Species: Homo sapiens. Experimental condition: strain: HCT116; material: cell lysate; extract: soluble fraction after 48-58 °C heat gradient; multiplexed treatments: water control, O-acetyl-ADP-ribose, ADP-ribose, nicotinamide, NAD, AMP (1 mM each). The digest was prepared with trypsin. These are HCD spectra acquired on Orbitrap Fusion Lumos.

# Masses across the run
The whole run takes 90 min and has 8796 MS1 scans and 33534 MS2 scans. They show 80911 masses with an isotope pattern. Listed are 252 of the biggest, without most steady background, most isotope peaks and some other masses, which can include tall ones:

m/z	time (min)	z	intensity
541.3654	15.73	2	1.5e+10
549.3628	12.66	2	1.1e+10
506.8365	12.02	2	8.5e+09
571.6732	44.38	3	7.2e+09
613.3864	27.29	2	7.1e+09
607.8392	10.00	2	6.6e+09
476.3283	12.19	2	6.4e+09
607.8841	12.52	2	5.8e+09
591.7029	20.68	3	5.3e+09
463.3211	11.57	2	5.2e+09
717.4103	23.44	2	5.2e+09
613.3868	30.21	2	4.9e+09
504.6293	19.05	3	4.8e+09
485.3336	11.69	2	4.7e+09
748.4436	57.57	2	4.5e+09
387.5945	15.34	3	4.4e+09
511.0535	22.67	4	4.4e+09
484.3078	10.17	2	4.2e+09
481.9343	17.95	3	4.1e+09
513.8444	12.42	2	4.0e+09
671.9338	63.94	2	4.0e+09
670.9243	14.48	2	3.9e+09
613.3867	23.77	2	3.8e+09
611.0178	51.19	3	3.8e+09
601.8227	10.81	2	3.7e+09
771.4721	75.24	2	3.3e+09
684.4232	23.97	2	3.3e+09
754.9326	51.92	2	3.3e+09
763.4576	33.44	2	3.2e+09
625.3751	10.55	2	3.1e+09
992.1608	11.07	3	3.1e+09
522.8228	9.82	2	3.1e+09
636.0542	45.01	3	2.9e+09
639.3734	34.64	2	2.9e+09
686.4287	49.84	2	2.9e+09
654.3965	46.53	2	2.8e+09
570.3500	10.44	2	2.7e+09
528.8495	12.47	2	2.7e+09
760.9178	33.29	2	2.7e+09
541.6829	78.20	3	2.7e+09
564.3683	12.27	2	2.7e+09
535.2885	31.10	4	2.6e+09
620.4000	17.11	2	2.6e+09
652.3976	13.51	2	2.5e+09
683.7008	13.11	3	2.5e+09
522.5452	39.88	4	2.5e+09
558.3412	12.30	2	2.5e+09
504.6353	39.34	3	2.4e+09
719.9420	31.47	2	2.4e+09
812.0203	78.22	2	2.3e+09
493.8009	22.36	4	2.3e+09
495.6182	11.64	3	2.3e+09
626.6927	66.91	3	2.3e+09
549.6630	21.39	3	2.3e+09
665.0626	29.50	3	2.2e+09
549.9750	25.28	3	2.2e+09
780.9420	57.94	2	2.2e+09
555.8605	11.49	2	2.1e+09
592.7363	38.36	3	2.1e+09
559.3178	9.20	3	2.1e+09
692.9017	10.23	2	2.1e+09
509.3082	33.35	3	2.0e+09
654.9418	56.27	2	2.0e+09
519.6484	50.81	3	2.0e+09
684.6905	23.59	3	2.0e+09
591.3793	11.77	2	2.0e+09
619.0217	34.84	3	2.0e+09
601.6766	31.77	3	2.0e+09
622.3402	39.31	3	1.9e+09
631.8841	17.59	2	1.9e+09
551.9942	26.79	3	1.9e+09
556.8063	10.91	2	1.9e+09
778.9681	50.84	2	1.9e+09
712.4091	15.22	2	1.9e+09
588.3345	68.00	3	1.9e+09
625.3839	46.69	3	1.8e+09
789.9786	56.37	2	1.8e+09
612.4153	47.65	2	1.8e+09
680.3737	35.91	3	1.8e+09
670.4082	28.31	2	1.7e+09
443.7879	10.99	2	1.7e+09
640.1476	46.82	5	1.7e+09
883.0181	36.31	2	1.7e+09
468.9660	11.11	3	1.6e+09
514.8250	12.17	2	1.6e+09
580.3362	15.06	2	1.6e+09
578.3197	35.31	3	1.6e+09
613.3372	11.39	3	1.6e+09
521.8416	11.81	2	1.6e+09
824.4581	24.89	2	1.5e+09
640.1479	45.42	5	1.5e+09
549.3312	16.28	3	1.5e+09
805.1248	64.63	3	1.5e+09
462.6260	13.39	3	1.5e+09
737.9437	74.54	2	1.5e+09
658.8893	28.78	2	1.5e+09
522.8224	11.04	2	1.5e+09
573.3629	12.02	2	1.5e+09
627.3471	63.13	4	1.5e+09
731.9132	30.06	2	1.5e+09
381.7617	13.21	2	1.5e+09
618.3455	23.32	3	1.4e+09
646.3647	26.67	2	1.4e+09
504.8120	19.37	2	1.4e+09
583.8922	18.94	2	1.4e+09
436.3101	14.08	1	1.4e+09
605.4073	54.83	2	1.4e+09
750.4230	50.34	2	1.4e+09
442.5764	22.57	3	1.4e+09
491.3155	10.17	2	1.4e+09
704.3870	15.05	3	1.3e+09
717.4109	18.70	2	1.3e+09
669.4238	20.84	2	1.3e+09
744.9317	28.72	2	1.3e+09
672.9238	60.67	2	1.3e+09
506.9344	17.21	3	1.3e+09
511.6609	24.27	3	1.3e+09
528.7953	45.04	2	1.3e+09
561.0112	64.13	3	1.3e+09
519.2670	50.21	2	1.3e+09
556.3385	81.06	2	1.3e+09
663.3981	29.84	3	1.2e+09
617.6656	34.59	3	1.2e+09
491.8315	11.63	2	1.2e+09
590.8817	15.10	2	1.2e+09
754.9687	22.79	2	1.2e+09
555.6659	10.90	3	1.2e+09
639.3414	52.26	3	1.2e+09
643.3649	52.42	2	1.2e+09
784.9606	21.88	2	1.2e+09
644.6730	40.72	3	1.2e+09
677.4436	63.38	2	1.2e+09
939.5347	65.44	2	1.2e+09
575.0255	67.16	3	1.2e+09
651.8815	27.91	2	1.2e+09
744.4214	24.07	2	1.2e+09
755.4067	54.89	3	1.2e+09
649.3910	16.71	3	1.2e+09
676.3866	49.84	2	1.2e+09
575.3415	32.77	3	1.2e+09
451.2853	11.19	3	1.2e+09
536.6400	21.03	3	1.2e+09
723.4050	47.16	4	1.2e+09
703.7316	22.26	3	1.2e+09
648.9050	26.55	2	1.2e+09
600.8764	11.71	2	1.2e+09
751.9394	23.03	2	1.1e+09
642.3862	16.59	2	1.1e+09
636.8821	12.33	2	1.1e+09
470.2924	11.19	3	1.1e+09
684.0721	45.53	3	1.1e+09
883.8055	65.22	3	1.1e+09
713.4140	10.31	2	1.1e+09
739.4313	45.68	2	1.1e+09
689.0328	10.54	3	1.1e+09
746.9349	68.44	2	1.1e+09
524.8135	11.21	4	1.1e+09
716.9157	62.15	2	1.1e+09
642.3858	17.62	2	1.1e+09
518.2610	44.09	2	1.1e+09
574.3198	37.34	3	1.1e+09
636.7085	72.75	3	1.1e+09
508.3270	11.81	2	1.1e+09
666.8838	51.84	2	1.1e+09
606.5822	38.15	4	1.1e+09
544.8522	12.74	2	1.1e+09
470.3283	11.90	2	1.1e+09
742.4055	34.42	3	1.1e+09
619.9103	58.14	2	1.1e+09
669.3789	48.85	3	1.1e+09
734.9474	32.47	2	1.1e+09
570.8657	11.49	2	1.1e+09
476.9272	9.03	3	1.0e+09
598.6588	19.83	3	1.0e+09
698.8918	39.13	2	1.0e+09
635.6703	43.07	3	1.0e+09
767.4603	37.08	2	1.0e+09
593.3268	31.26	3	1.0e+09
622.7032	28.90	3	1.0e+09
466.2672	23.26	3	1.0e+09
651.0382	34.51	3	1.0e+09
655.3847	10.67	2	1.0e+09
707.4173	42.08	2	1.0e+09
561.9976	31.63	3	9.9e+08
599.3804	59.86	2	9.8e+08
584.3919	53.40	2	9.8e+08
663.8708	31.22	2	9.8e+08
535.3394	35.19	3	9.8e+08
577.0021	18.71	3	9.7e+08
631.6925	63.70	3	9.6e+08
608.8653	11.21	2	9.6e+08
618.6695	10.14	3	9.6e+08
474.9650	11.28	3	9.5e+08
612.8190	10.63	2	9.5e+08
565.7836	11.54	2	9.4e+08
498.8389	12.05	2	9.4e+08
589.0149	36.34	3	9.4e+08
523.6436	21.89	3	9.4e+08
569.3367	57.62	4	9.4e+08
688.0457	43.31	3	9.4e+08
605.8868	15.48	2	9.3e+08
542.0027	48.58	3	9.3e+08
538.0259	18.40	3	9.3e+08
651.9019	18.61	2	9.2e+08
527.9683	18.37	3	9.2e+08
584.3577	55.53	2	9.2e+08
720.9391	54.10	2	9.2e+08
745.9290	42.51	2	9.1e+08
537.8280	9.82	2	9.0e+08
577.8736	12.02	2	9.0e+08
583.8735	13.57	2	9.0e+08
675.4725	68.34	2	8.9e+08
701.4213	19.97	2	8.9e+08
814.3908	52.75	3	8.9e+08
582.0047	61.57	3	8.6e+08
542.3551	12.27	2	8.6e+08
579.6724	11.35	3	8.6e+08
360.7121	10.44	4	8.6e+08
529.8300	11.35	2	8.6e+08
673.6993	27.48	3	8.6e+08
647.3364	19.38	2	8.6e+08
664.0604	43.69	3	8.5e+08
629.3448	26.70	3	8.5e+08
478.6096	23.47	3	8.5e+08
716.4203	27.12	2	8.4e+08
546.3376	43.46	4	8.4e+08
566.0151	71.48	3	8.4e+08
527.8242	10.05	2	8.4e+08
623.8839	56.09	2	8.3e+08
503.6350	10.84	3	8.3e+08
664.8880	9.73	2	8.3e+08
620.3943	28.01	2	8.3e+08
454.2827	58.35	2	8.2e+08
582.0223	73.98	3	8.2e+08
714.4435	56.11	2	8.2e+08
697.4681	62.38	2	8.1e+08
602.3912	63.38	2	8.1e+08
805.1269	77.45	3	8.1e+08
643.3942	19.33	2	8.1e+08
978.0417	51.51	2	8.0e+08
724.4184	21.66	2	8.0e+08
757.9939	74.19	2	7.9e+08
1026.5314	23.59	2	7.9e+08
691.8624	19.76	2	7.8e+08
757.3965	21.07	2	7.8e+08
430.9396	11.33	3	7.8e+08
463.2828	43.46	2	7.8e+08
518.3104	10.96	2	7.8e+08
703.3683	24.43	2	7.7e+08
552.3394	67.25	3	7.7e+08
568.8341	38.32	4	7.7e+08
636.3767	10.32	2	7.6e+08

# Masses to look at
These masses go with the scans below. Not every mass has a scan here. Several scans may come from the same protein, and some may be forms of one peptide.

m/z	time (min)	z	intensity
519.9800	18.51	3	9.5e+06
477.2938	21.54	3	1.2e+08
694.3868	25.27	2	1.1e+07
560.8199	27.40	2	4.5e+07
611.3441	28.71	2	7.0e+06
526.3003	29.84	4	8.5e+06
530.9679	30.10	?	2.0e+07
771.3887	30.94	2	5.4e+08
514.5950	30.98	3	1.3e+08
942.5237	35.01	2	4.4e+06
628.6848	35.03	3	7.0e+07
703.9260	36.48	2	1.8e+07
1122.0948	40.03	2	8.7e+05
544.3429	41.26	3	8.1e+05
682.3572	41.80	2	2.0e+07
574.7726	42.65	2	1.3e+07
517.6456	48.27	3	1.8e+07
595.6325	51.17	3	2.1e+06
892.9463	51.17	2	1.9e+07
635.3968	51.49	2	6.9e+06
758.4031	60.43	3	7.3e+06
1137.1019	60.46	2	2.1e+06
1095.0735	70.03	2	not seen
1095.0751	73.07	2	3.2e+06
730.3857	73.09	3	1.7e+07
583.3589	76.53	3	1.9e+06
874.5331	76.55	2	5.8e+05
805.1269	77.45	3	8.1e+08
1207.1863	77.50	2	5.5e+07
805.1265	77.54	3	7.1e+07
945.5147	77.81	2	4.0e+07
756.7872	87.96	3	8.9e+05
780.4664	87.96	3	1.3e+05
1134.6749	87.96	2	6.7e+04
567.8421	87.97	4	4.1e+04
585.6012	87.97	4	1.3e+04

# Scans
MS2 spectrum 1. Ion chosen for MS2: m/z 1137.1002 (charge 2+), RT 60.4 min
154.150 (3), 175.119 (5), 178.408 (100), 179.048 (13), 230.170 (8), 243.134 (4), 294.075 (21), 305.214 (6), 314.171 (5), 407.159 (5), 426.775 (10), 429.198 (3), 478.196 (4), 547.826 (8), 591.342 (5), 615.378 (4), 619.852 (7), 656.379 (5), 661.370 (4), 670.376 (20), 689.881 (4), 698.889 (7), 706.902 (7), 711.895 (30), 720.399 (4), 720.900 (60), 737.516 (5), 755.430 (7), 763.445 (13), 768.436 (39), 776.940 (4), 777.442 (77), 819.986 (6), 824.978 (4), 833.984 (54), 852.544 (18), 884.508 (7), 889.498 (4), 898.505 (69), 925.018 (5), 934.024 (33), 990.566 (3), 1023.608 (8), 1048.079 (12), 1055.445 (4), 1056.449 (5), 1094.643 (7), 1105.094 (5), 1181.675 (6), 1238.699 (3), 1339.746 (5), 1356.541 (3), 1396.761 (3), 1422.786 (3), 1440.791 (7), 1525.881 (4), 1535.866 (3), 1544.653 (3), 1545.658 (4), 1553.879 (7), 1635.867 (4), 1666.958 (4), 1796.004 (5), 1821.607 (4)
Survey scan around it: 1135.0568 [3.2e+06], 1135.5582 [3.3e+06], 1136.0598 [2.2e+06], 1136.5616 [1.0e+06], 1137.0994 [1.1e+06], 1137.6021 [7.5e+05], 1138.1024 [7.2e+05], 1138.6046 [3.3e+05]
Ion assignments: 777.44 (b10++), 898.51 (b12++), 720.90 (b9++), 833.98 (b11++), 768.44 (b10-H2O++), 934.02 (b13++), 711.90 (b9-H2O++), 294.08 (y2+), 670.38 (b8++), 852.54 (b2+), 179.05 (y1+), 1048.08 (b15++), 1023.61 (b4+), 1440.79 (b9+), 1553.88 (b10+), 1094.64 (b5+), 1181.68 (b6+), 305.21 (intact tag), 925.02 (b13-H2O++), 737.52 (b1+), 1339.75 (b8+), 1796.00 (b12+), 407.16 (y3+), 314.17 (internal LEA), 889.50 (b12-H2O++), 1666.96 (b11+), 243.13 (internal LE), 661.37 (b8-H2O++), 824.98 (b11-H2O++), 1525.88 (a10+), 478.20 (y4+), 1422.79 (b9-H2O+), 1238.70 (b7+), 1535.87 (b10-H2O+), 429.20 (internal EALD), 990.57 (b14++)
Peptide candidates:
1) [TMTpro]-K[TMTpro]DGNASGTTLLEALDC[Carbamidomethyl]: 0.99
Source protein: Elongation factor 1-alpha 1 (EEF1A1, P68104) (or a close relative)

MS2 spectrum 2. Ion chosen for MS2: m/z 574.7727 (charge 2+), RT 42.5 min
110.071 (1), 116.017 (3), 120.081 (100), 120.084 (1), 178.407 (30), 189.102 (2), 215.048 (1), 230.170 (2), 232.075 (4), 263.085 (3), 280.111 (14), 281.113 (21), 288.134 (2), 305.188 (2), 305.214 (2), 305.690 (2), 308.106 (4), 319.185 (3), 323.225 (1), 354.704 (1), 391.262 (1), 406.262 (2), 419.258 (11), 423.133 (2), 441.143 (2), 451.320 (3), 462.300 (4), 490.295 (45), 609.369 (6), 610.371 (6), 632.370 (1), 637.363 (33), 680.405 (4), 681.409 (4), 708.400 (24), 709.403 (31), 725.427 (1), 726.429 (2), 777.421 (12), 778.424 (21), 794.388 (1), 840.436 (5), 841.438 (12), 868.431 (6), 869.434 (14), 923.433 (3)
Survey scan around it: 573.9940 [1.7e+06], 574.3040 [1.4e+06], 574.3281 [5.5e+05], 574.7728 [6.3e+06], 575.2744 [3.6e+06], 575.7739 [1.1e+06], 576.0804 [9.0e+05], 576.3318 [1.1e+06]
Ion assignments: 120.08 (imm. F), 490.30 (b2+), 637.36 (b3+), 708.40 (b4+), 281.11 (y2+), 280.11 (internal C[Carbamidomethyl]F-CO), 419.26 (b1+), 868.43 (b5+), 609.37 (a3+), 840.44 (a5+), 462.30 (a2+), 680.41 (a4+), 232.08 (internal AC[Carbamidomethyl]), 308.11 (internal C[Carbamidomethyl]F), 441.14 (y3+), 305.21 (intact tag), 423.13 (y3-H2O+), 391.26 (a1+)
Peptide candidates:
1) [TMTpro]-NAFAC[Carbamidomethyl]FD: 0.95
Source protein: Myosin regulatory light polypeptide 9 (MYL9, P24844) (or a close relative)

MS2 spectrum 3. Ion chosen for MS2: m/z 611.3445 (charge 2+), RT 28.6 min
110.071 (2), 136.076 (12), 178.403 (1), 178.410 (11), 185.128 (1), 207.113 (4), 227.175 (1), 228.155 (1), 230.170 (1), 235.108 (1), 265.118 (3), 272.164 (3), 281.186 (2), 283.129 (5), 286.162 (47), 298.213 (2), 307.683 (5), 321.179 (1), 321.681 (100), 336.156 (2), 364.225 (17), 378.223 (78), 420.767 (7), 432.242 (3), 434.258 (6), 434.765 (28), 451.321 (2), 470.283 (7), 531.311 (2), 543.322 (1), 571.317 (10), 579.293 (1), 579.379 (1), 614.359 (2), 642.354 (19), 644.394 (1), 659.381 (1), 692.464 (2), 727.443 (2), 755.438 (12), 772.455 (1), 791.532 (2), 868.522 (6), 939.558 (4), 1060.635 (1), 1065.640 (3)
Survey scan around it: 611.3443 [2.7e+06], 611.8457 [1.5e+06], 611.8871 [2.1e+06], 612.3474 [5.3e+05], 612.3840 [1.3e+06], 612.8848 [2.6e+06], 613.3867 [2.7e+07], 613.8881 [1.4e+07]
Ion assignments: 378.22 (b4++), 434.77 (b5++), 642.35 (b3+), 136.08 (imm. Y), 755.44 (b4+), 571.32 (b2+), 470.28 (b6++), 868.52 (b5+), 434.26 (b1+), 283.13 (y2+), 939.56 (b6+), 207.11 (internal AY-CO), 265.12 (y2-H2O+), 614.36 (a3+), 110.07 (imm. H), 336.16 (y3-H2O+), 727.44 (a4+), 298.21 (internal ALL), 543.32 (a2+), 185.13 (internal AL), 235.11 (internal AY), 227.18 (internal LL)
Peptide candidates:
1) [TMTpro]-EHALLAYT: 0.99
Source protein: Elongation factor 1-alpha 1 (EEF1A1, P68104) (or a close relative)

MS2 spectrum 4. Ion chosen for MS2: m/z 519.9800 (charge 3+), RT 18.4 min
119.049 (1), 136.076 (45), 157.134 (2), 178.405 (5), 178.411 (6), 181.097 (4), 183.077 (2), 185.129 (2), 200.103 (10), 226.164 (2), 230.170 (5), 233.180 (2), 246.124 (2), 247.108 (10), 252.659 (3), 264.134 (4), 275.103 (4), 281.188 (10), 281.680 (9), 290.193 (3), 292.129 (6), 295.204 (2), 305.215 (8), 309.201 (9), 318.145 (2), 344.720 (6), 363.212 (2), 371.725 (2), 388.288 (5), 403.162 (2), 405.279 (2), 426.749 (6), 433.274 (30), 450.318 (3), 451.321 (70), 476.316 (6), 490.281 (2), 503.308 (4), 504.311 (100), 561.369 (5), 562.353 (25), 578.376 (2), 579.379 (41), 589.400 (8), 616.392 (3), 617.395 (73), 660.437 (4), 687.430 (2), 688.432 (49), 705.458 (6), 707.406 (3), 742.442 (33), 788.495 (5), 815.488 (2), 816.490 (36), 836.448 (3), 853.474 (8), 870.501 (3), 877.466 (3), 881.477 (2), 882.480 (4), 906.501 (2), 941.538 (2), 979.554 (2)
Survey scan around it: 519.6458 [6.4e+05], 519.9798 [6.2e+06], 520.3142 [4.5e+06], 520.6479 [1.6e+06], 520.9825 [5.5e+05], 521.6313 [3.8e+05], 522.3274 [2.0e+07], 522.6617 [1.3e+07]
Ion assignments: 504.31 (b2+), 617.40 (b3+), 451.32 (y1+), 688.43 (b4+), 136.08 (imm. Y), 579.38 (y2+), 816.49 (b5+), 742.44 (y3+), 433.27 (b1+), 562.35 (y2-NH3+), 200.10 (internal AQ), 281.68 (y2-NH3++), 589.40 (a3+), 305.22 (intact tag), 853.47 (y4-NH3+), 476.32 (a2+), 292.13 (internal QY), 561.37 (y2-H2O+), 788.50 (a5+), 264.13 (internal QY-CO), 660.44 (a4+), 870.50 (y4+), 290.19 (y2++), 371.73 (y3++), 979.55 (b6+), 405.28 (a1+), 941.54 (y5+), 185.13 (internal AL), 157.13 (internal AL-CO), 363.21 (y3-NH3++), 226.16 (y1++)
Peptide candidates:
1) [TMTpro]-QALAQYQK[TMTpro]: 0.99
Source protein: Complement C3 (C3, Q2UVX4, Bos taurus), a common contaminant

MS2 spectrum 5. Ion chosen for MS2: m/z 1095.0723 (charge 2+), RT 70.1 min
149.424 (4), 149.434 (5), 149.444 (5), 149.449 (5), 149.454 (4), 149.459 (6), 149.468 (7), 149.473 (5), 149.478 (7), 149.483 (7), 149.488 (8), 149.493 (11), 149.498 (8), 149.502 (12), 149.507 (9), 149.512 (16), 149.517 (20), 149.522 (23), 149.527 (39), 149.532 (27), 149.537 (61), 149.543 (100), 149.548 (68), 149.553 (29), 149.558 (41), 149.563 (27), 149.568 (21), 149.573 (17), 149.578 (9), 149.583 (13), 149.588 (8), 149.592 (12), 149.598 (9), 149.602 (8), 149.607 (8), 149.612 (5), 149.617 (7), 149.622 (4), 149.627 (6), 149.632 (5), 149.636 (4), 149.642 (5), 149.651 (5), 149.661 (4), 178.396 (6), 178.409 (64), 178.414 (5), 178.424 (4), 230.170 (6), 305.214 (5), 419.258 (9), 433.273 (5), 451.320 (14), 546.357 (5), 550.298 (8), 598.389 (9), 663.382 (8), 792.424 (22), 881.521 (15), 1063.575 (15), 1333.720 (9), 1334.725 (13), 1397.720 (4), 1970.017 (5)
Ion assignments: 792.42 (b4+), 881.52 (y4+), 451.32 (y1+), 1334.73 (y9-CH4SO+ 13C), 419.26 (b1+), 598.39 (y2+), 1333.72 (y9-CH4SO+), 663.38 (b3+), 550.30 (b2+), 305.21 (intact tag), 1397.72 (y9+)
Peptide candidates:
1) [TMTpro]-NMLEPSANM[Oxidation]PWFK[TMTpro]: 0.85
2) something else: 0.15
Source protein: Elongation factor 1-alpha 1 (EEF1A1, P68104) (or a close relative)

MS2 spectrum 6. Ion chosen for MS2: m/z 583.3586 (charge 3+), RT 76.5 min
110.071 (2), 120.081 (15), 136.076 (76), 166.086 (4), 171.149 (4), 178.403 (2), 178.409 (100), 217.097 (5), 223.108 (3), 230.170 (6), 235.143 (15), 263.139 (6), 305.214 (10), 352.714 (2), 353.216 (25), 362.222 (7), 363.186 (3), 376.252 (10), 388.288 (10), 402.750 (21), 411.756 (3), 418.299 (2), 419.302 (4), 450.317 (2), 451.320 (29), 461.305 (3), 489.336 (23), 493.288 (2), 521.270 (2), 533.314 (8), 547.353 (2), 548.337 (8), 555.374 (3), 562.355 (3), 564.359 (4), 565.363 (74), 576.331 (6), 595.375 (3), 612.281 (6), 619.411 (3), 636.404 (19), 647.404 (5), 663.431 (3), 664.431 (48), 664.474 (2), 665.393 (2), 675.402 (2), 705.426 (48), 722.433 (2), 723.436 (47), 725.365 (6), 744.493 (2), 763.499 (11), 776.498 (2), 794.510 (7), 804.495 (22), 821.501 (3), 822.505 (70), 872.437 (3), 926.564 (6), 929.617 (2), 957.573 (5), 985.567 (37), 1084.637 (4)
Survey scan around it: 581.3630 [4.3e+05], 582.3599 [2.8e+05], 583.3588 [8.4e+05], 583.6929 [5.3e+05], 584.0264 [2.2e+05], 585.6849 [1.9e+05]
Ion assignments: 136.08 (imm. Y), 565.36 (y2+), 822.51 (b5+), 664.43 (y3+), 705.43 (b4-H2O+), 723.44 (b4+), 985.57 (b6+), 451.32 (y1+), 489.34 (b2+), 804.50 (b5-H2O+), 636.40 (b3+), 120.08 (imm. F), 235.14 (internal VY-CO), 763.50 (y4+), 305.21 (intact tag), 376.25 (b1+), 548.34 (y2-NH3+), 794.51 (a5+), 263.14 (internal VY), 926.56 (y5+), 647.40 (y3-NH3+), 957.57 (a6+), 1084.64 (b7+), 547.35 (y2-H2O+)
Peptide candidates:
1) [TMTpro]-AIFSVYVVNK[TMTpro]: 0.99
Source protein: Trafficking protein particle complex subunit 4 (TRAPPC4, Q9Y296)

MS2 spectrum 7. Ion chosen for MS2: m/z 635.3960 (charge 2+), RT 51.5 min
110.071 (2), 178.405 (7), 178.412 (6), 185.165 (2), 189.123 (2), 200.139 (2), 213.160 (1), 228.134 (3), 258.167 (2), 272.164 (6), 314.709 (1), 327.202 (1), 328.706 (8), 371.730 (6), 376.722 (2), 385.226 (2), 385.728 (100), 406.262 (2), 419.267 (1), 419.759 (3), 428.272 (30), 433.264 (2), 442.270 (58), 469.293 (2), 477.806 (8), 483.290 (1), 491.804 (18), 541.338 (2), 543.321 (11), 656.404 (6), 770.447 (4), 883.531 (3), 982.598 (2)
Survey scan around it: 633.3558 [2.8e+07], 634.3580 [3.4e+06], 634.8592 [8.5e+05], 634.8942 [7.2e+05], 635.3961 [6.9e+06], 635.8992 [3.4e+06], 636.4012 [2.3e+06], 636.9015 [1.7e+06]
Ion assignments: 385.73 (b4++), 442.27 (b5++), 491.80 (b6++), 543.32 (b2+), 656.40 (b3+), 770.45 (b4+), 883.53 (b5+), 228.13 (internal IN), 185.17 (internal IV-CO), 200.14 (internal IN-CO), 110.07 (imm. H), 982.60 (b6+), 189.12 (y2+), 433.26 (b5-H2O++), 541.34 (b7++), 376.72 (b4-H2O++), 406.26 (b1+), 327.20 (internal NIV), 483.29 (b6-NH3++), 213.16 (internal IV)
Peptide candidates:
1) [TMTpro]-THINIVVIG: 0.99
Source protein: Elongation factor 1-alpha 1 (EEF1A1, P68104) (or a close relative)

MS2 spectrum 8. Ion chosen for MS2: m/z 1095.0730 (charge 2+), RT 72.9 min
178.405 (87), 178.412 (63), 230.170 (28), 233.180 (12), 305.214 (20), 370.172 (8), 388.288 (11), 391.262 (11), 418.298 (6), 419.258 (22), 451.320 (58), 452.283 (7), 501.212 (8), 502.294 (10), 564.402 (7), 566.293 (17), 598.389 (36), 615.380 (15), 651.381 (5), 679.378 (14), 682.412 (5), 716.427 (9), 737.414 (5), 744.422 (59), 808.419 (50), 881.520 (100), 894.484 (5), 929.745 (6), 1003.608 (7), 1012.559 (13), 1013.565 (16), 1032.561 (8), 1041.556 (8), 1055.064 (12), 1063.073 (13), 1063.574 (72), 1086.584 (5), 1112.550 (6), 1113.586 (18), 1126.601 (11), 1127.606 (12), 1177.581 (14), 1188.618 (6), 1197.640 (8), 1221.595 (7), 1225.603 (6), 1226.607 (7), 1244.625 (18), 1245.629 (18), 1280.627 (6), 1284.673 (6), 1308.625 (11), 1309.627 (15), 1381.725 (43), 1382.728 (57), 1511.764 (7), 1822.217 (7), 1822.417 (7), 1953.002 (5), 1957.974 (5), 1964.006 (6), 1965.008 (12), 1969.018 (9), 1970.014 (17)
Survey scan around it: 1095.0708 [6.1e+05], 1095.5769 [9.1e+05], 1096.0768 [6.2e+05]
Same precursor as scan 5, but 3 min later. A modification may sit on another residue here, which would move the fragments between the two sites. Recurring here: scan 5's b1+, y1+, y2+ and y4+.
Ion assignments: 881.52 (y4+), 744.42 (b4-CH4SO+), 451.32 (y1+), 1382.73 (y9+ 13C), 808.42 (b4+), 1381.73 (y9+), 598.39 (y2+), 419.26 (b1+), 305.21 (intact tag), 1245.63 (b9-CH4SO+ 13C), 1244.63 (b9-CH4SO+), 1113.59 (b8-CH4SO+), 566.29 (b2+), 1013.57 (y5+ 13C), 615.38 (b3-CH4SO+), 1309.63 (b9+ 13C), 679.38 (b3+), 1177.58 (b8+), 1012.56 (y5+), 1063.07 (parent-CH4SO++), 1127.61 (y6+ 13C), 391.26 (a1+), 1308.63 (b9+), 1126.60 (y6+), 502.29 (b2-CH4SO+), 1197.64 (y7+), 370.17 (internal PSAN), 501.21 (internal PSANM), 1284.67 (y8+), 1280.63 (a9+), 651.38 (a3+)
Peptide candidates:
1) [TMTpro]-NM[Oxidation]LEPSANMPWFK[TMTpro]: 0.99
Source protein: Elongation factor 1-alpha 1 (EEF1A1, P68104) (or a close relative)

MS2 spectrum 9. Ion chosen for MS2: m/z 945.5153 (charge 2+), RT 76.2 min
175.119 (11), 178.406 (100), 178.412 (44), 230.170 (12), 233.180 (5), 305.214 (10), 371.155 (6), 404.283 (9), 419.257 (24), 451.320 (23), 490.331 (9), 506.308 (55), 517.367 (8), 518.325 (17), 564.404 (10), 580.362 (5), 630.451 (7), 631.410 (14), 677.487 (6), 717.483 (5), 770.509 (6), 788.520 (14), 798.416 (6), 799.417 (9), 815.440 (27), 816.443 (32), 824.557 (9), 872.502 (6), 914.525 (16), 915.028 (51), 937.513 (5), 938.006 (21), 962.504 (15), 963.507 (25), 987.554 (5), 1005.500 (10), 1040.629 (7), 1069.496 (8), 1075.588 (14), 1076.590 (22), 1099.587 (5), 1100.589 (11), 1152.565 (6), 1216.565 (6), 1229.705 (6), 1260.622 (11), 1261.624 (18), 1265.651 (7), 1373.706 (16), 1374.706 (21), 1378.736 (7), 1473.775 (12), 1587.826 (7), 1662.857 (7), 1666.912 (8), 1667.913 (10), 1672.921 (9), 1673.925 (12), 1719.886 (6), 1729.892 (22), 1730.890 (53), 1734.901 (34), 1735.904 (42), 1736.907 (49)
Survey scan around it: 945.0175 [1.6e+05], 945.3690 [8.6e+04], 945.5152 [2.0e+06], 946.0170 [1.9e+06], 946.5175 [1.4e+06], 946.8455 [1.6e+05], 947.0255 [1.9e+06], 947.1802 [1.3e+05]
Ion assignments: 506.31 (y4+), 815.44 (y7+), 419.26 (b1+), 518.33 (b2+), 962.50 (b6+), 631.41 (b3+), 1075.59 (b7+), 175.12 (y1+), 305.21 (intact tag), 490.33 (a2+), 798.42 (y7-NH3+), 1099.59 (y10+)
Peptide candidates:
1) [TMTpro]-NVLC[Carbamidomethyl]GNIPPDLFAR: 0.99
Source protein: Transcription elongation factor A protein 1 (TCEA1, P23193)

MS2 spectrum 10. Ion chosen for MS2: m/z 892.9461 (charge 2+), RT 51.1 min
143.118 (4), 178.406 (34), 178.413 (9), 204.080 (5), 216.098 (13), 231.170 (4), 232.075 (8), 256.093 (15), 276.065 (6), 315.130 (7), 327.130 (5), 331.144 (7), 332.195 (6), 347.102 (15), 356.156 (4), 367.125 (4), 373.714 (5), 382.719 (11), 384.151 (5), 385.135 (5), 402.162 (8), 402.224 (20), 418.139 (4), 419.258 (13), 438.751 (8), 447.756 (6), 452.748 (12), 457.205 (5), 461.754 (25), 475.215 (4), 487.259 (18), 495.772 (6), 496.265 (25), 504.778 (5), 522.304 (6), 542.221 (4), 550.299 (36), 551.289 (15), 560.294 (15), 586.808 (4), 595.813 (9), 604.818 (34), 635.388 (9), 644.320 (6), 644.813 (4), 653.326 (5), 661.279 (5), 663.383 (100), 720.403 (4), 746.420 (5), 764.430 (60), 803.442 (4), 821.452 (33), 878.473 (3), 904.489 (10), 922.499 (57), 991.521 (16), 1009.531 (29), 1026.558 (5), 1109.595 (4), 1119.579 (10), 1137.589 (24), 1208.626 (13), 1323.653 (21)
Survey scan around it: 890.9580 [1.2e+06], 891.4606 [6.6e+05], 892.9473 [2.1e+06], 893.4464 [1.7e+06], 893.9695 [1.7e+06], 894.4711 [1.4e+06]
Ion assignments: 663.38 (b3+), 764.43 (b4+), 922.50 (b6+), 550.30 (b2+), 821.45 (b5+), 1009.53 (b7+), 1137.59 (b8+), 1323.65 (b10+), 991.52 (b7-H2O+), 347.10 (internal ADC[Carbamidomethyl]), 419.26 (b1+), 216.10 (internal SQ), 1208.63 (b9+), 1119.58 (b8-H2O+), 904.49 (b6-H2O+), 635.39 (a3+), 402.16 (internal SQAD), 232.08 (internal C[Carbamidomethyl]A), 315.13 (internal QAD), 331.14 (internal C[Carbamidomethyl]AV), 276.07 (internal DC[Carbamidomethyl]), 522.30 (a2+), 746.42 (b4-H2O+), 204.08 (internal C[Carbamidomethyl]A-CO), 231.17 (y2+), 803.44 (b5-H2O+), 418.14 (internal ADC[Carbamidomethyl]A), 1109.60 (a8+)
Peptide candidates:
1) [TMTpro]-NMITGTSQADC[Carbamidomethyl]AVL: 0.99
Source protein: Elongation factor 1-alpha 1 (EEF1A1, P68104) (or a close relative)

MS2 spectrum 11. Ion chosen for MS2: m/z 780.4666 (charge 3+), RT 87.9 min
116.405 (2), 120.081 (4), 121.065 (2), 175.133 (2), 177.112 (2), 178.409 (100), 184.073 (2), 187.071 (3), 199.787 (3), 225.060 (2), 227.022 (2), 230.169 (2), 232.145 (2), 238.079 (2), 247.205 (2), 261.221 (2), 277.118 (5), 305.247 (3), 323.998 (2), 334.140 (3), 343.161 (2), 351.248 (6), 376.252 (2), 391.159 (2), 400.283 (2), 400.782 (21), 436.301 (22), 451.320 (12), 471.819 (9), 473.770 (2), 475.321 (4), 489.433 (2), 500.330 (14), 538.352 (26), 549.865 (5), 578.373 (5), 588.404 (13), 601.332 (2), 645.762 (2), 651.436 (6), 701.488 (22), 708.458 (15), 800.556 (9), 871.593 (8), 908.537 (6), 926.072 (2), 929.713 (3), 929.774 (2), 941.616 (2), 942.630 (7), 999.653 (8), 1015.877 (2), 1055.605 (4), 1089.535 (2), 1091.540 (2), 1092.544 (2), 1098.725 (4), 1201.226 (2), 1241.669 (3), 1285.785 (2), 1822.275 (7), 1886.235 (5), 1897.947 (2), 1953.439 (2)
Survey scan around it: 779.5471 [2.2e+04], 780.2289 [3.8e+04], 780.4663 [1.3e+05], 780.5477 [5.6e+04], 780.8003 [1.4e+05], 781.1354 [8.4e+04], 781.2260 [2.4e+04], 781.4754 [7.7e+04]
Ion assignments: 538.35 (y2+), 701.49 (b4+), 708.46 (y4+), 588.40 (b3+), 451.32 (y1+), 800.56 (b5+), 999.65 (b8+), 871.59 (b6+), 942.63 (b7+), 908.54 (y6+), 651.44 (y3+), 475.32 (b2+), 1098.73 (b9+), 1055.61 (y7+), 120.08 (imm. F), 1241.67 (y9+), 334.14 (internal GEF), 343.16 (internal GVGE), 376.25 (b1+)
Peptide candidates:
1) [TMTpro]-AVLIVAAGVGEFEAGISK[TMTpro]: 0.99
Source protein: Elongation factor 1-alpha 1 (EEF1A1, P68104) (or a close relative)

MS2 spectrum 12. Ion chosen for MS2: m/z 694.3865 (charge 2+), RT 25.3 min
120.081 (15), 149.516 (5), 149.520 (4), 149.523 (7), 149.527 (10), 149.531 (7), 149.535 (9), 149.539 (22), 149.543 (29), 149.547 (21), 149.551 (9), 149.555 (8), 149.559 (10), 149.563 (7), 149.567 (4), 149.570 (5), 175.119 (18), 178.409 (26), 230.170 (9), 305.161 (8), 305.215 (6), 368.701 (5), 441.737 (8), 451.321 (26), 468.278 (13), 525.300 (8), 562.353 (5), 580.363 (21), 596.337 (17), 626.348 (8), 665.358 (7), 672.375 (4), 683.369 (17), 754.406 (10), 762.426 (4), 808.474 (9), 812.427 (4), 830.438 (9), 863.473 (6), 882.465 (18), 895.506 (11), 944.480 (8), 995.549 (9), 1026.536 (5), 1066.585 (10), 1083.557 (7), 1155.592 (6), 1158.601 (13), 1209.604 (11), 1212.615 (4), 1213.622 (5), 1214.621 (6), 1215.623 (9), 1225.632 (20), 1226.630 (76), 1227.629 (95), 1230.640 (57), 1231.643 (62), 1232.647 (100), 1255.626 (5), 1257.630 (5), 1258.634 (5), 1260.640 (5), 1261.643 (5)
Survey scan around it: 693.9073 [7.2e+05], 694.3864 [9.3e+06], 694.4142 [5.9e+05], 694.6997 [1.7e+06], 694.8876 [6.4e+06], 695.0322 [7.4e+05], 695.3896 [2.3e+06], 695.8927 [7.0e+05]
Ion assignments: 882.47 (b5+), 175.12 (y1+), 120.08 (imm. F), 1066.59 (b7+), 754.41 (b4+), 995.55 (b6+), 305.16 (y2-NH3+), 525.30 (b2+), 626.35 (b3+), 305.22 (intact tag), 863.47 (y7+), 1026.54 (y8+), 762.43 (y6+)
Peptide candidates:
1) [TMTpro]-GYTQQLAFR: 0.90
Source protein: Complement C3 (C3, Q2UVX4, Bos taurus), a common contaminant

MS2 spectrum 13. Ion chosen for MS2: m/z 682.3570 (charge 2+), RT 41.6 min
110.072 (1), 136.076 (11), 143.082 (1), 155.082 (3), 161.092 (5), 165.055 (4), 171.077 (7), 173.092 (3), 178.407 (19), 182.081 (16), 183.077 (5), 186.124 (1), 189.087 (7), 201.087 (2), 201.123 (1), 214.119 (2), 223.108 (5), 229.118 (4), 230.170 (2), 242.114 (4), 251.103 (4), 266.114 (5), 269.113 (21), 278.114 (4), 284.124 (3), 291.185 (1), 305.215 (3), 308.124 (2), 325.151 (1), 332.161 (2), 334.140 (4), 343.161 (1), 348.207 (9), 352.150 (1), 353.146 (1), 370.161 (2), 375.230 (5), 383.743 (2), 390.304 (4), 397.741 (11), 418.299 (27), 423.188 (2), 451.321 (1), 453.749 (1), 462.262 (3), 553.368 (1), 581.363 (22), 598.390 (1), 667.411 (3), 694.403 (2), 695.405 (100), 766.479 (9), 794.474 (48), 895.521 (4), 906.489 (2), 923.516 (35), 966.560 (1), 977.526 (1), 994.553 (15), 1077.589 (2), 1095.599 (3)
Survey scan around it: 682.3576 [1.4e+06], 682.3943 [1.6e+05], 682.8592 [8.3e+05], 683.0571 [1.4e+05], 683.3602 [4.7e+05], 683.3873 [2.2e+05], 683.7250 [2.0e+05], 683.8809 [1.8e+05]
Ion assignments: 695.41 (b3+), 794.47 (b4+), 923.52 (b5+), 418.30 (b1+), 581.36 (b2+), 269.11 (y2+), 182.08 (y1+), 994.55 (b6+), 136.08 (imm. Y), 766.48 (a4+), 171.08 (internal TS-H2O), 189.09 (internal TS), 161.09 (internal TS-CO), 183.08 (internal EA-H2O), 251.10 (y2-H2O+), 229.12 (internal VE), 390.30 (a1+), 278.11 (internal YN), 895.52 (a5+), 173.09 (internal AT), 667.41 (a3+), 155.08 (internal AT-H2O), 305.22 (intact tag), 1095.60 (b7+), 1077.59 (b7-H2O+), 906.49 (b5-NH3+), 370.16 (y3+), 423.19 (y4-H2O+), 201.09 (internal EA), 214.12 (internal NV), 325.15 (internal NVE-H2O), 553.37 (a2+), 343.16 (internal NVE), 977.53 (b6-NH3+), 352.15 (y3-H2O+), 186.12 (internal NV-CO), 966.56 (a6+), 201.12 (internal VE-CO)
Peptide candidates:
1) [TMTpro]-LYNVEATSY: 0.99
Source protein: Complement C3 (C3, Q2UVX4, Bos taurus), a common contaminant

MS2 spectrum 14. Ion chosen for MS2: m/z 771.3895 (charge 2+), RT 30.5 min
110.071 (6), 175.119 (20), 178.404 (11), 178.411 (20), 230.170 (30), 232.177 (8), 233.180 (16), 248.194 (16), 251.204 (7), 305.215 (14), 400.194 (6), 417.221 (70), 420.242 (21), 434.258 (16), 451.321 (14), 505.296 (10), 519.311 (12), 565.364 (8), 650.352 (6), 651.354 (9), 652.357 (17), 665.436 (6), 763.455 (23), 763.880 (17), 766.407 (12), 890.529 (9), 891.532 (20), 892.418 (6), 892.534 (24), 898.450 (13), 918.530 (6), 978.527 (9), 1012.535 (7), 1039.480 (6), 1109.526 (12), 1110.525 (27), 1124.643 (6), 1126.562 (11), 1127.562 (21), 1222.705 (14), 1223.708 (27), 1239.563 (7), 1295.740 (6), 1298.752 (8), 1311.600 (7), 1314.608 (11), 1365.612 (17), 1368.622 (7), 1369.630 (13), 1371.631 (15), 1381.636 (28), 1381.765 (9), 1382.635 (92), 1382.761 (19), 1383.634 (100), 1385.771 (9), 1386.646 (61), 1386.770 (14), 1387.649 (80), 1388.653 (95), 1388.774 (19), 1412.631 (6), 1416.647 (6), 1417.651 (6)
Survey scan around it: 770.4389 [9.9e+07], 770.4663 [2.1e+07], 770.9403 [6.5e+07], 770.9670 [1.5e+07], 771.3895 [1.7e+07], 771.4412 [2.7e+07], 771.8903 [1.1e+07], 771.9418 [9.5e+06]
Ion assignments: 417.22 (y3+), 175.12 (y1+), 434.26 (b1+), 305.22 (intact tag), 766.41 (b4+), 505.30 (b2+), 400.19 (y3-NH3+)
Peptide candidates:
1) [TMTpro]-EAFNMIDQNR: 0.90
Source protein: Myosin regulatory light polypeptide 9 (MYL9, P24844) (or a close relative)

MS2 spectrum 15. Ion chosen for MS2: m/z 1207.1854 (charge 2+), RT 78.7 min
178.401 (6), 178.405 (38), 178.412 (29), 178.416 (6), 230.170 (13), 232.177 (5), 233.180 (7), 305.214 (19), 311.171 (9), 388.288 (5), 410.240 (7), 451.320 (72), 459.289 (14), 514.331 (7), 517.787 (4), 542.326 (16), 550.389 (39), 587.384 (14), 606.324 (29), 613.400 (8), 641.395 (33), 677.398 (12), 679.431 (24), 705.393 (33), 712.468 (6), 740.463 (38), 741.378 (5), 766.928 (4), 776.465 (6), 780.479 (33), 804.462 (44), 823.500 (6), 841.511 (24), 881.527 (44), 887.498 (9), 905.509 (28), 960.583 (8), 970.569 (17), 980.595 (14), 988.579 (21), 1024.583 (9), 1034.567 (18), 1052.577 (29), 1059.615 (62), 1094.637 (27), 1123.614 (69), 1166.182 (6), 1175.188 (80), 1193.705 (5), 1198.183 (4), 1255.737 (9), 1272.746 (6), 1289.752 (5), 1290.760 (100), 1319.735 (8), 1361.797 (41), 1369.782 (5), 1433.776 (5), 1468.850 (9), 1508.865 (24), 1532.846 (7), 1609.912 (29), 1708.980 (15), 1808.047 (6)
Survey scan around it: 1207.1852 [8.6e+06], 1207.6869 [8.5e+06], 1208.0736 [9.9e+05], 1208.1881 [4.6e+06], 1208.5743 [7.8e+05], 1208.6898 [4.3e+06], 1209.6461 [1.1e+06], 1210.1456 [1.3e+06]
Ion assignments: 1290.76 (y9+), 1175.19 (parent-CH4SO++), 451.32 (y1+), 1123.61 (b8+), 1059.62 (b8-CH4SO+), 881.53 (y5+), 804.46 (b5+), 1361.80 (y10+), 550.39 (y2+), 740.46 (b5-CH4SO+), 705.39 (b4+), 780.48 (y4+), 641.40 (b4-CH4SO+), 1609.91 (y12+), 1052.58 (b7+), 606.32 (b3+), 905.51 (b6+), 1094.64 (y7+), 679.43 (y3+), 1508.87 (y11+), 841.51 (b6-CH4SO+), 988.58 (b7-CH4SO+), 305.21 (intact tag), 1034.57 (b7-H2O+), 542.33 (b3-CH4SO+), 1708.98 (y13+), 980.60 (y6+), 459.29 (b2+), 677.40 (a4+), 311.17 (internal PVN), 1255.74 (b10-CH4SO+), 1024.58 (a7+), 1468.85 (b12-CH4SO+), 887.50 (b6-H2O+), 1319.74 (b10+), 410.24 (internal PVNV), 1532.85 (b12+), 1272.75 (y9-H2O+), 776.47 (a5+), 1808.05 (y14+), 1193.71 (y8+), 1433.78 (b11+), 1369.78 (b11-CH4SO+), 1198.18 (parent-H2O++)
Peptide candidates:
1) [TMTpro]-PGM[Oxidation]VVTFAPVNVTTEVK[TMTpro]: 0.98
Source protein: Elongation factor 1-alpha 1 (EEF1A1, P68104) (or a close relative)

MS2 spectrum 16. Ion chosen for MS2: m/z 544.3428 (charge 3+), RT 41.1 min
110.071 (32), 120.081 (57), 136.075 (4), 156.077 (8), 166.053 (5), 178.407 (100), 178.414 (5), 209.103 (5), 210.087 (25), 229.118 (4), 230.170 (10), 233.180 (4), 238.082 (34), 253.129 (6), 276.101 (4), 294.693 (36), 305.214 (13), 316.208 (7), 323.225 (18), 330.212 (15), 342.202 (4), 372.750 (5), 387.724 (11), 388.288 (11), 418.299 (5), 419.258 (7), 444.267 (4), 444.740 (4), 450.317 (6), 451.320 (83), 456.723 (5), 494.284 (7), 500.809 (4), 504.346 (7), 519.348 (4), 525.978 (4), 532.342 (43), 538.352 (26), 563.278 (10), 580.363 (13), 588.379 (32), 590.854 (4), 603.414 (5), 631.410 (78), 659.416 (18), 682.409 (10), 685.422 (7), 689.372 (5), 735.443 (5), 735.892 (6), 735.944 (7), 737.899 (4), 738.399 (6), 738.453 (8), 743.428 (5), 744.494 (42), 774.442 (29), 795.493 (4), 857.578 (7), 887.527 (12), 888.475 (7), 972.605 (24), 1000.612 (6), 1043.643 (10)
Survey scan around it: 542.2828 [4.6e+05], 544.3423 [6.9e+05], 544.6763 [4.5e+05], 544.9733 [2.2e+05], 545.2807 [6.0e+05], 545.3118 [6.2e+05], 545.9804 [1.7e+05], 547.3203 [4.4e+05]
Ion assignments: 451.32 (y1+), 631.41 (b4+), 532.34 (b3+), 744.49 (b5+), 294.69 (y2++), 110.07 (imm. H), 588.38 (y2+), 774.44 (y4+), 972.61 (b7+), 659.42 (y3+), 330.21 (y3++), 305.21 (intact tag), 887.53 (y5+), 387.72 (y4++), 1043.64 (b8+), 419.26 (b2+), 857.58 (b6+), 504.35 (a3+), 1000.61 (y6+), 603.41 (a4+), 209.10 (internal AH), 444.27 (y5++), 342.20 (internal LID), 229.12 (internal ID), 500.81 (y6++), 590.85 (b9++)
Peptide candidates:
1) [TMTpro]-GGIVLIDAHK[TMTpro]: 0.99
Source protein: Probable E3 ubiquitin-protein ligase HERC1 (HERC1, Q15751)

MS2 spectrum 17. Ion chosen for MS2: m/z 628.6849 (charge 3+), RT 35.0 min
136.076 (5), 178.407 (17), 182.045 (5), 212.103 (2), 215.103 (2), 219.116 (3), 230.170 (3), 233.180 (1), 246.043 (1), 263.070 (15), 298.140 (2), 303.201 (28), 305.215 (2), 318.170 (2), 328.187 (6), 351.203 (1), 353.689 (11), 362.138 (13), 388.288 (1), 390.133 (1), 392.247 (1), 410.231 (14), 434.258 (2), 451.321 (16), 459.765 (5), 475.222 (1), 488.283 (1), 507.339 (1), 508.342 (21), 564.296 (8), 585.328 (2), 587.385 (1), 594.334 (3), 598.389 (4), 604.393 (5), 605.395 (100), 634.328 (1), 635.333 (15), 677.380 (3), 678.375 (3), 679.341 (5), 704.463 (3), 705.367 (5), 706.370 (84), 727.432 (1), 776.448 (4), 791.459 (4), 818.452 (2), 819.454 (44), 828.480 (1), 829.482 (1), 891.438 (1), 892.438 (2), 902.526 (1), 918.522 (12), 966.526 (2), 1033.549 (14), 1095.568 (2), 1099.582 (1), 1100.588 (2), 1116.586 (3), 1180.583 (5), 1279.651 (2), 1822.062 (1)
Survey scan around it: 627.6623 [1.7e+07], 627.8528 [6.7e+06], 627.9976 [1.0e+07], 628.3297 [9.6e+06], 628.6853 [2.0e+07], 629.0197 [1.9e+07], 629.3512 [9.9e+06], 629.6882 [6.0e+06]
Ion assignments: 605.40 (y3+), 706.37 (b5+), 819.45 (b6+), 303.20 (y3++), 508.34 (y2+), 451.32 (y1+), 635.33 (b4+), 263.07 (internal DM[Oxidation]), 1033.55 (b8+), 362.14 (internal VDM[Oxidation]), 918.52 (b7+), 564.30 (b3+), 328.19 (internal IVD), 1180.58 (b9+), 791.46 (a6+), 704.46 (y4+), 1116.59 (b9-CH4SO+), 678.38 (a5+), 305.22 (intact tag), 215.10 (internal VD), 966.53 (y6+), 1279.65 (b10+), 475.22 (internal IVDM[Oxidation]), 392.25 (b1+), 902.53 (y6-CH4SO+), 587.39 (y3-H2O+)
Peptide candidates:
1) [TMTpro]-SGDAAIVDM[Oxidation]VPGK[TMTpro]: 0.99
Source protein: Elongation factor 1-alpha 1 (EEF1A1, P68104) (or a close relative)

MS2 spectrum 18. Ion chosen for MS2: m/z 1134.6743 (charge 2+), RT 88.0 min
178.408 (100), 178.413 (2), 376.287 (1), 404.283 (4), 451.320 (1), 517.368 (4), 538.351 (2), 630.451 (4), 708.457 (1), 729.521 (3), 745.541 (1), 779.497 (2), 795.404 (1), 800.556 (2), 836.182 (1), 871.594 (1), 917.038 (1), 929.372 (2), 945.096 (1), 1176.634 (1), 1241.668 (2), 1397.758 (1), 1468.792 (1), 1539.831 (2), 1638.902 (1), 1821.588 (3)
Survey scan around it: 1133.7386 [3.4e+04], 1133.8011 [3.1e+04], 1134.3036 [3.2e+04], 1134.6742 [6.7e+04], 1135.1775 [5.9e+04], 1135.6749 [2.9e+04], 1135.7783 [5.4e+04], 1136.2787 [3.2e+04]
Relative to scan 11, the neutral mass is about 71.04 Da lighter. The two peak together, so the shorter may have broken off the longer in the ion source. Recurring here: that scan's y1+, y2+, y4+ and y9+. Moved by the same mass: that scan's b2+ to 404.28 (b1+ here), b3+ to 517.37 (b2+ here), b4+ to 630.45 (b3+ here), b5+ to 729.52 (b4+ here), b6+ to 800.56 (b5+ here).
Ion assignments: 517.37 (b2+), 630.45 (b3+), 404.28 (b1+), 729.52 (b4+), 800.56 (b5+), 1539.83 (y13+), 779.50 (y5+), 1241.67 (y9+), 538.35 (y2+), 708.46 (y4+), 376.29 (a1+), 1397.76 (y11+), 871.59 (b6+), 1638.90 (y14+), 1468.79 (y12+), 451.32 (y1+)
Peptide candidates:
1) [TMTpro]-VLIVAAGVGEFEAGISK[TMTpro]: 0.99
Source protein: Elongation factor 1-alpha 1 (EEF1A1, P68104) (or a close relative)

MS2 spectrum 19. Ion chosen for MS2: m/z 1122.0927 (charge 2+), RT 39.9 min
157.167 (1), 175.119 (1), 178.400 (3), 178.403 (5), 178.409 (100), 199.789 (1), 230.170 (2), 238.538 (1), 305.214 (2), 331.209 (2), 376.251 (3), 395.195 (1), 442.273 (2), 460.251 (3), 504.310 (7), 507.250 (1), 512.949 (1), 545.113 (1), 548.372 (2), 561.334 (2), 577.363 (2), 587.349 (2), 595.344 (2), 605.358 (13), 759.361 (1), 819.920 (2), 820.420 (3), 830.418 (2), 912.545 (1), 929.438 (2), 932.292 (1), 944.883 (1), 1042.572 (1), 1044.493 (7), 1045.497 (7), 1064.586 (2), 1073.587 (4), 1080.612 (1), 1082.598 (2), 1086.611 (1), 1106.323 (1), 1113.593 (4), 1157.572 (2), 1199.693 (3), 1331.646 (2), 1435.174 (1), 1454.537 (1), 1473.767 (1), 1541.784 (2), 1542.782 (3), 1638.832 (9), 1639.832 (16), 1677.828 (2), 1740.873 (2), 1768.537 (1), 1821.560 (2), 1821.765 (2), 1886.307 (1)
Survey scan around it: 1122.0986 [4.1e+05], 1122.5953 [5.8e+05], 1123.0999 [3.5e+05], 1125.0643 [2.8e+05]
Ion assignments: 1639.83 (y16+ 13C), 605.36 (b3+), 1638.83 (y16+), 504.31 (b2+), 1045.50 (y10+ 13C), 1044.49 (y10+), 376.25 (b1+), 460.25 (y4+), 1542.78 (y15+ 13C), 820.42 (y16++ 13C), 1199.69 (b9+), 1331.65 (y13+), 577.36 (a3+), 305.21 (intact tag), 1541.78 (y15+), 929.44 (y9-H2O+), 1157.57 (y11+), 331.21 (y3+), 595.34 (internal PPISSL), 587.35 (b3-H2O+), 819.92 (y16++), 175.12 (y1+), 912.55 (b6+), 759.36 (y7+), 1086.61 (b8+)
Peptide candidates:
1) [TMTpro]-AQTPPISSLPTSPSDEVGR: 0.99
Source protein: Probable E3 ubiquitin-protein ligase HERC1 (HERC1, Q15751)

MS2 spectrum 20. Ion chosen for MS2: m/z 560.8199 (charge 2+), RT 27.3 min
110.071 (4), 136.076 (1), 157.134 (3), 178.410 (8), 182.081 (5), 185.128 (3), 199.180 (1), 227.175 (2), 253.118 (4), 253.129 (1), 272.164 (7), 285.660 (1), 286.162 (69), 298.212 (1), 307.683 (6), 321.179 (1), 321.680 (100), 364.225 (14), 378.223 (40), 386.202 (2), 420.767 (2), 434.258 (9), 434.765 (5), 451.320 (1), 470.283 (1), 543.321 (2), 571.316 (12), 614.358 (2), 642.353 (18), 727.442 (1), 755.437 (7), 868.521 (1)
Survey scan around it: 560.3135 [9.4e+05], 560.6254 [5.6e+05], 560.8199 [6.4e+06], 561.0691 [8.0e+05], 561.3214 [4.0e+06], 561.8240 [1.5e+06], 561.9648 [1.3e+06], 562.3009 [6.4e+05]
Against scan 3, the neutral mass is about 101.05 Da lighter. The peaks in common include that scan's b1+, b2+, b3+, b4+, b4++, b5+, b5++ and b6++. Shifted by that mass: scan 3's y2+ to 182.08 (y1+ here).
Ion assignments: 378.22 (b4++), 642.35 (b3+), 571.32 (b2+), 434.26 (b1+), 755.44 (b4+), 434.77 (b5++), 182.08 (y1+), 253.12 (y2+), 110.07 (imm. H), 614.36 (a3+), 543.32 (a2+), 727.44 (a4+), 136.08 (imm. Y), 868.52 (b5+), 470.28 (b6++), 298.21 (internal ALL)
Peptide candidates:
1) [TMTpro]-EHALLAY: 0.99
Source protein: Elongation factor 1-alpha 1 (EEF1A1, P68104) (or a close relative)

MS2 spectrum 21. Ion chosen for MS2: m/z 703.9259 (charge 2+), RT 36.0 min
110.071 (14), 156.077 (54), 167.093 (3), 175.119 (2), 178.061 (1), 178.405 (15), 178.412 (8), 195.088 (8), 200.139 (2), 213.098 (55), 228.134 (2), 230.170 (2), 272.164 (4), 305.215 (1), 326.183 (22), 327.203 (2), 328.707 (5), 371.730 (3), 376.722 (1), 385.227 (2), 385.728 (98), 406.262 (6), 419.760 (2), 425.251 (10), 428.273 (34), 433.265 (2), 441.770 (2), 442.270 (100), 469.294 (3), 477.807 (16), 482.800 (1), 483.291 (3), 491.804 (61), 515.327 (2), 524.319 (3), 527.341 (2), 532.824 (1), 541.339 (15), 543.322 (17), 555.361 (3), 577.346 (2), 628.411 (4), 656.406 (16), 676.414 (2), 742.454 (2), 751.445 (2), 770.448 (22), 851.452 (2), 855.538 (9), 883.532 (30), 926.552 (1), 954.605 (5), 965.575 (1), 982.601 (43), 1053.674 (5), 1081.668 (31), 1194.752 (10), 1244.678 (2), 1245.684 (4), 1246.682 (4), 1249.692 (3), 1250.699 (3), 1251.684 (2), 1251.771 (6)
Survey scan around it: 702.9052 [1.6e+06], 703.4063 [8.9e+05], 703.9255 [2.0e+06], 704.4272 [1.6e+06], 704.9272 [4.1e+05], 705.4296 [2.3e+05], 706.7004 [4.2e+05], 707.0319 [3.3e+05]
Compared with scan 7, this peptide measures about 137.06 Da heavier. Recurring here: scan 7's b2+, b3+, b4+, b5+, b5++, b6+, b6++ and b7++. Shifted by that mass: that scan's y2+ to 326.18 (y3+ here).
Ion assignments: 442.27 (b5++), 491.80 (b6++), 213.10 (y2+), 156.08 (y1+), 982.60 (b6+), 1081.67 (b7+), 883.53 (b5+), 770.45 (b4+), 326.18 (y3+), 543.32 (b2+), 656.41 (b3+), 541.34 (b7++), 110.07 (imm. H), 425.25 (y4+), 1194.75 (b8+), 855.54 (a5+), 195.09 (y2-H2O+), 1251.77 (b9+), 406.26 (b1+), 1053.67 (a7+), 954.61 (a6+), 628.41 (a3+), 524.32 (y5+), 483.29 (b6-NH3++), 228.13 (internal IN), 200.14 (internal IN-CO), 327.20 (internal NIV), 515.33 (a2+), 751.45 (y7+), 433.27 (b5-H2O++), 742.45 (a4+), 532.82 (b7-NH3++), 965.58 (b6-NH3+), 305.22 (intact tag), 482.80 (b6-H2O++)
Peptide candidates:
1) [TMTpro]-THINIVVIGH: 0.99
Source protein: Elongation factor 1-alpha 1 (EEF1A1, P68104) (or a close relative)

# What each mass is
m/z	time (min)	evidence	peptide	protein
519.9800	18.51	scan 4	[TMTpro]-QALAQYQK[TMTpro]	C3 of Bos taurus, a contaminant
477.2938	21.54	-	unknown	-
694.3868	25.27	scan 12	[TMTpro]-GYTQQLAFR	C3 of Bos taurus, a contaminant
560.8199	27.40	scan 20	[TMTpro]-EHALLAY	EEF1A1 (or a close relative)
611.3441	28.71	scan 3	[TMTpro]-EHALLAYT	EEF1A1 (or a close relative)
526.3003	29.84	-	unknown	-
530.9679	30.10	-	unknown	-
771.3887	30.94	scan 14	[TMTpro]-EAFNMIDQNR	MYL9 (or a close relative)
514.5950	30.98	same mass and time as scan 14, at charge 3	[TMTpro]-EAFNMIDQNR	MYL9 (or a close relative)
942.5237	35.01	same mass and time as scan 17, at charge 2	[TMTpro]-SGDAAIVDM[Oxidation]VPGK[TMTpro]	EEF1A1 (or a close relative)
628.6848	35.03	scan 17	[TMTpro]-SGDAAIVDM[Oxidation]VPGK[TMTpro]	EEF1A1 (or a close relative)
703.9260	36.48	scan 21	[TMTpro]-THINIVVIGH	EEF1A1 (or a close relative)
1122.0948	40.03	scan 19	[TMTpro]-AQTPPISSLPTSPSDEVGR	HERC1
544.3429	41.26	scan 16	[TMTpro]-GGIVLIDAHK[TMTpro]	HERC1
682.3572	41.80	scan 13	[TMTpro]-LYNVEATSY	C3 of Bos taurus, a contaminant
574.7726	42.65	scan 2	[TMTpro]-NAFAC[Carbamidomethyl]FD	MYL9 (or a close relative)
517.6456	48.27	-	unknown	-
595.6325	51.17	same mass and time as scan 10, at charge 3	[TMTpro]-NMITGTSQADC[Carbamidomethyl]AVL	EEF1A1 (or a close relative)
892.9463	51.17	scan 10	[TMTpro]-NMITGTSQADC[Carbamidomethyl]AVL	EEF1A1 (or a close relative)
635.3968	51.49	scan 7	[TMTpro]-THINIVVIG	EEF1A1 (or a close relative)
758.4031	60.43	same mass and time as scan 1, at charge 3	[TMTpro]-K[TMTpro]DGNASGTTLLEALDC[Carbamidomethyl]	EEF1A1 (or a close relative)
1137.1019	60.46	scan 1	[TMTpro]-K[TMTpro]DGNASGTTLLEALDC[Carbamidomethyl]	EEF1A1 (or a close relative)
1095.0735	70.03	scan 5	[TMTpro]-NMLEPSANM[Oxidation]PWFK[TMTpro]	EEF1A1 (or a close relative)
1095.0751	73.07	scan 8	[TMTpro]-NM[Oxidation]LEPSANMPWFK[TMTpro]	EEF1A1 (or a close relative)
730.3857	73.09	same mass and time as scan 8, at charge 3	[TMTpro]-NM[Oxidation]LEPSANMPWFK[TMTpro]	EEF1A1 (or a close relative)
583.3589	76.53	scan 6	[TMTpro]-AIFSVYVVNK[TMTpro]	TRAPPC4
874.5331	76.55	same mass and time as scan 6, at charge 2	[TMTpro]-AIFSVYVVNK[TMTpro]	TRAPPC4
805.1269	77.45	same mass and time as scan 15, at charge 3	[TMTpro]-PGM[Oxidation]VVTFAPVNVTTEVK[TMTpro]	EEF1A1 (or a close relative)
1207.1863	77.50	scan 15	[TMTpro]-PGM[Oxidation]VVTFAPVNVTTEVK[TMTpro]	EEF1A1 (or a close relative)
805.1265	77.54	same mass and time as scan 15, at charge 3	[TMTpro]-PGM[Oxidation]VVTFAPVNVTTEVK[TMTpro]	EEF1A1 (or a close relative)
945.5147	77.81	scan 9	[TMTpro]-NVLC[Carbamidomethyl]GNIPPDLFAR	TCEA1
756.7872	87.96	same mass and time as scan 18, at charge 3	[TMTpro]-VLIVAAGVGEFEAGISK[TMTpro]	EEF1A1 (or a close relative)
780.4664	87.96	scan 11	[TMTpro]-AVLIVAAGVGEFEAGISK[TMTpro]	EEF1A1 (or a close relative)
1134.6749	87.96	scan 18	[TMTpro]-VLIVAAGVGEFEAGISK[TMTpro]	EEF1A1 (or a close relative)
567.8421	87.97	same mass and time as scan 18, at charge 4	[TMTpro]-VLIVAAGVGEFEAGISK[TMTpro]	EEF1A1 (or a close relative)
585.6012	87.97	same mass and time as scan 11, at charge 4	[TMTpro]-AVLIVAAGVGEFEAGISK[TMTpro]	EEF1A1 (or a close relative)

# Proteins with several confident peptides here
- Scans 1, 3, 5, 7, 8, 10, 11, 15, 17, 18, 20 and 21: 11 peptides of Elongation factor 1-alpha 1 (EEF1A1, P68104). These scans cover residues 6-15, 101-129, 135-142, 200-212, 219-234, 274-290 and 396-408 of its 462 residues. Each could also come from a close relative.
- Scans 2 and 14: 2 peptides of Myosin regulatory light polypeptide 9 (MYL9, P24844). These scans cover residues 36-45 and 105-111 of its 172 residues. Each could also come from a close relative.
- Scans 4, 12 and 13: 3 peptides of Complement C3 (C3, Q2UVX4, Bos taurus), a common contaminant. These scans cover residues 1051-1059, 1226-1234 and 1276-1283 of its 1661 residues.
- Scans 16 and 19: 2 peptides of Probable E3 ubiquitin-protein ligase HERC1 (HERC1, Q15751). These scans cover residues 2699-2717 and 3617-3626 of its 4861 residues.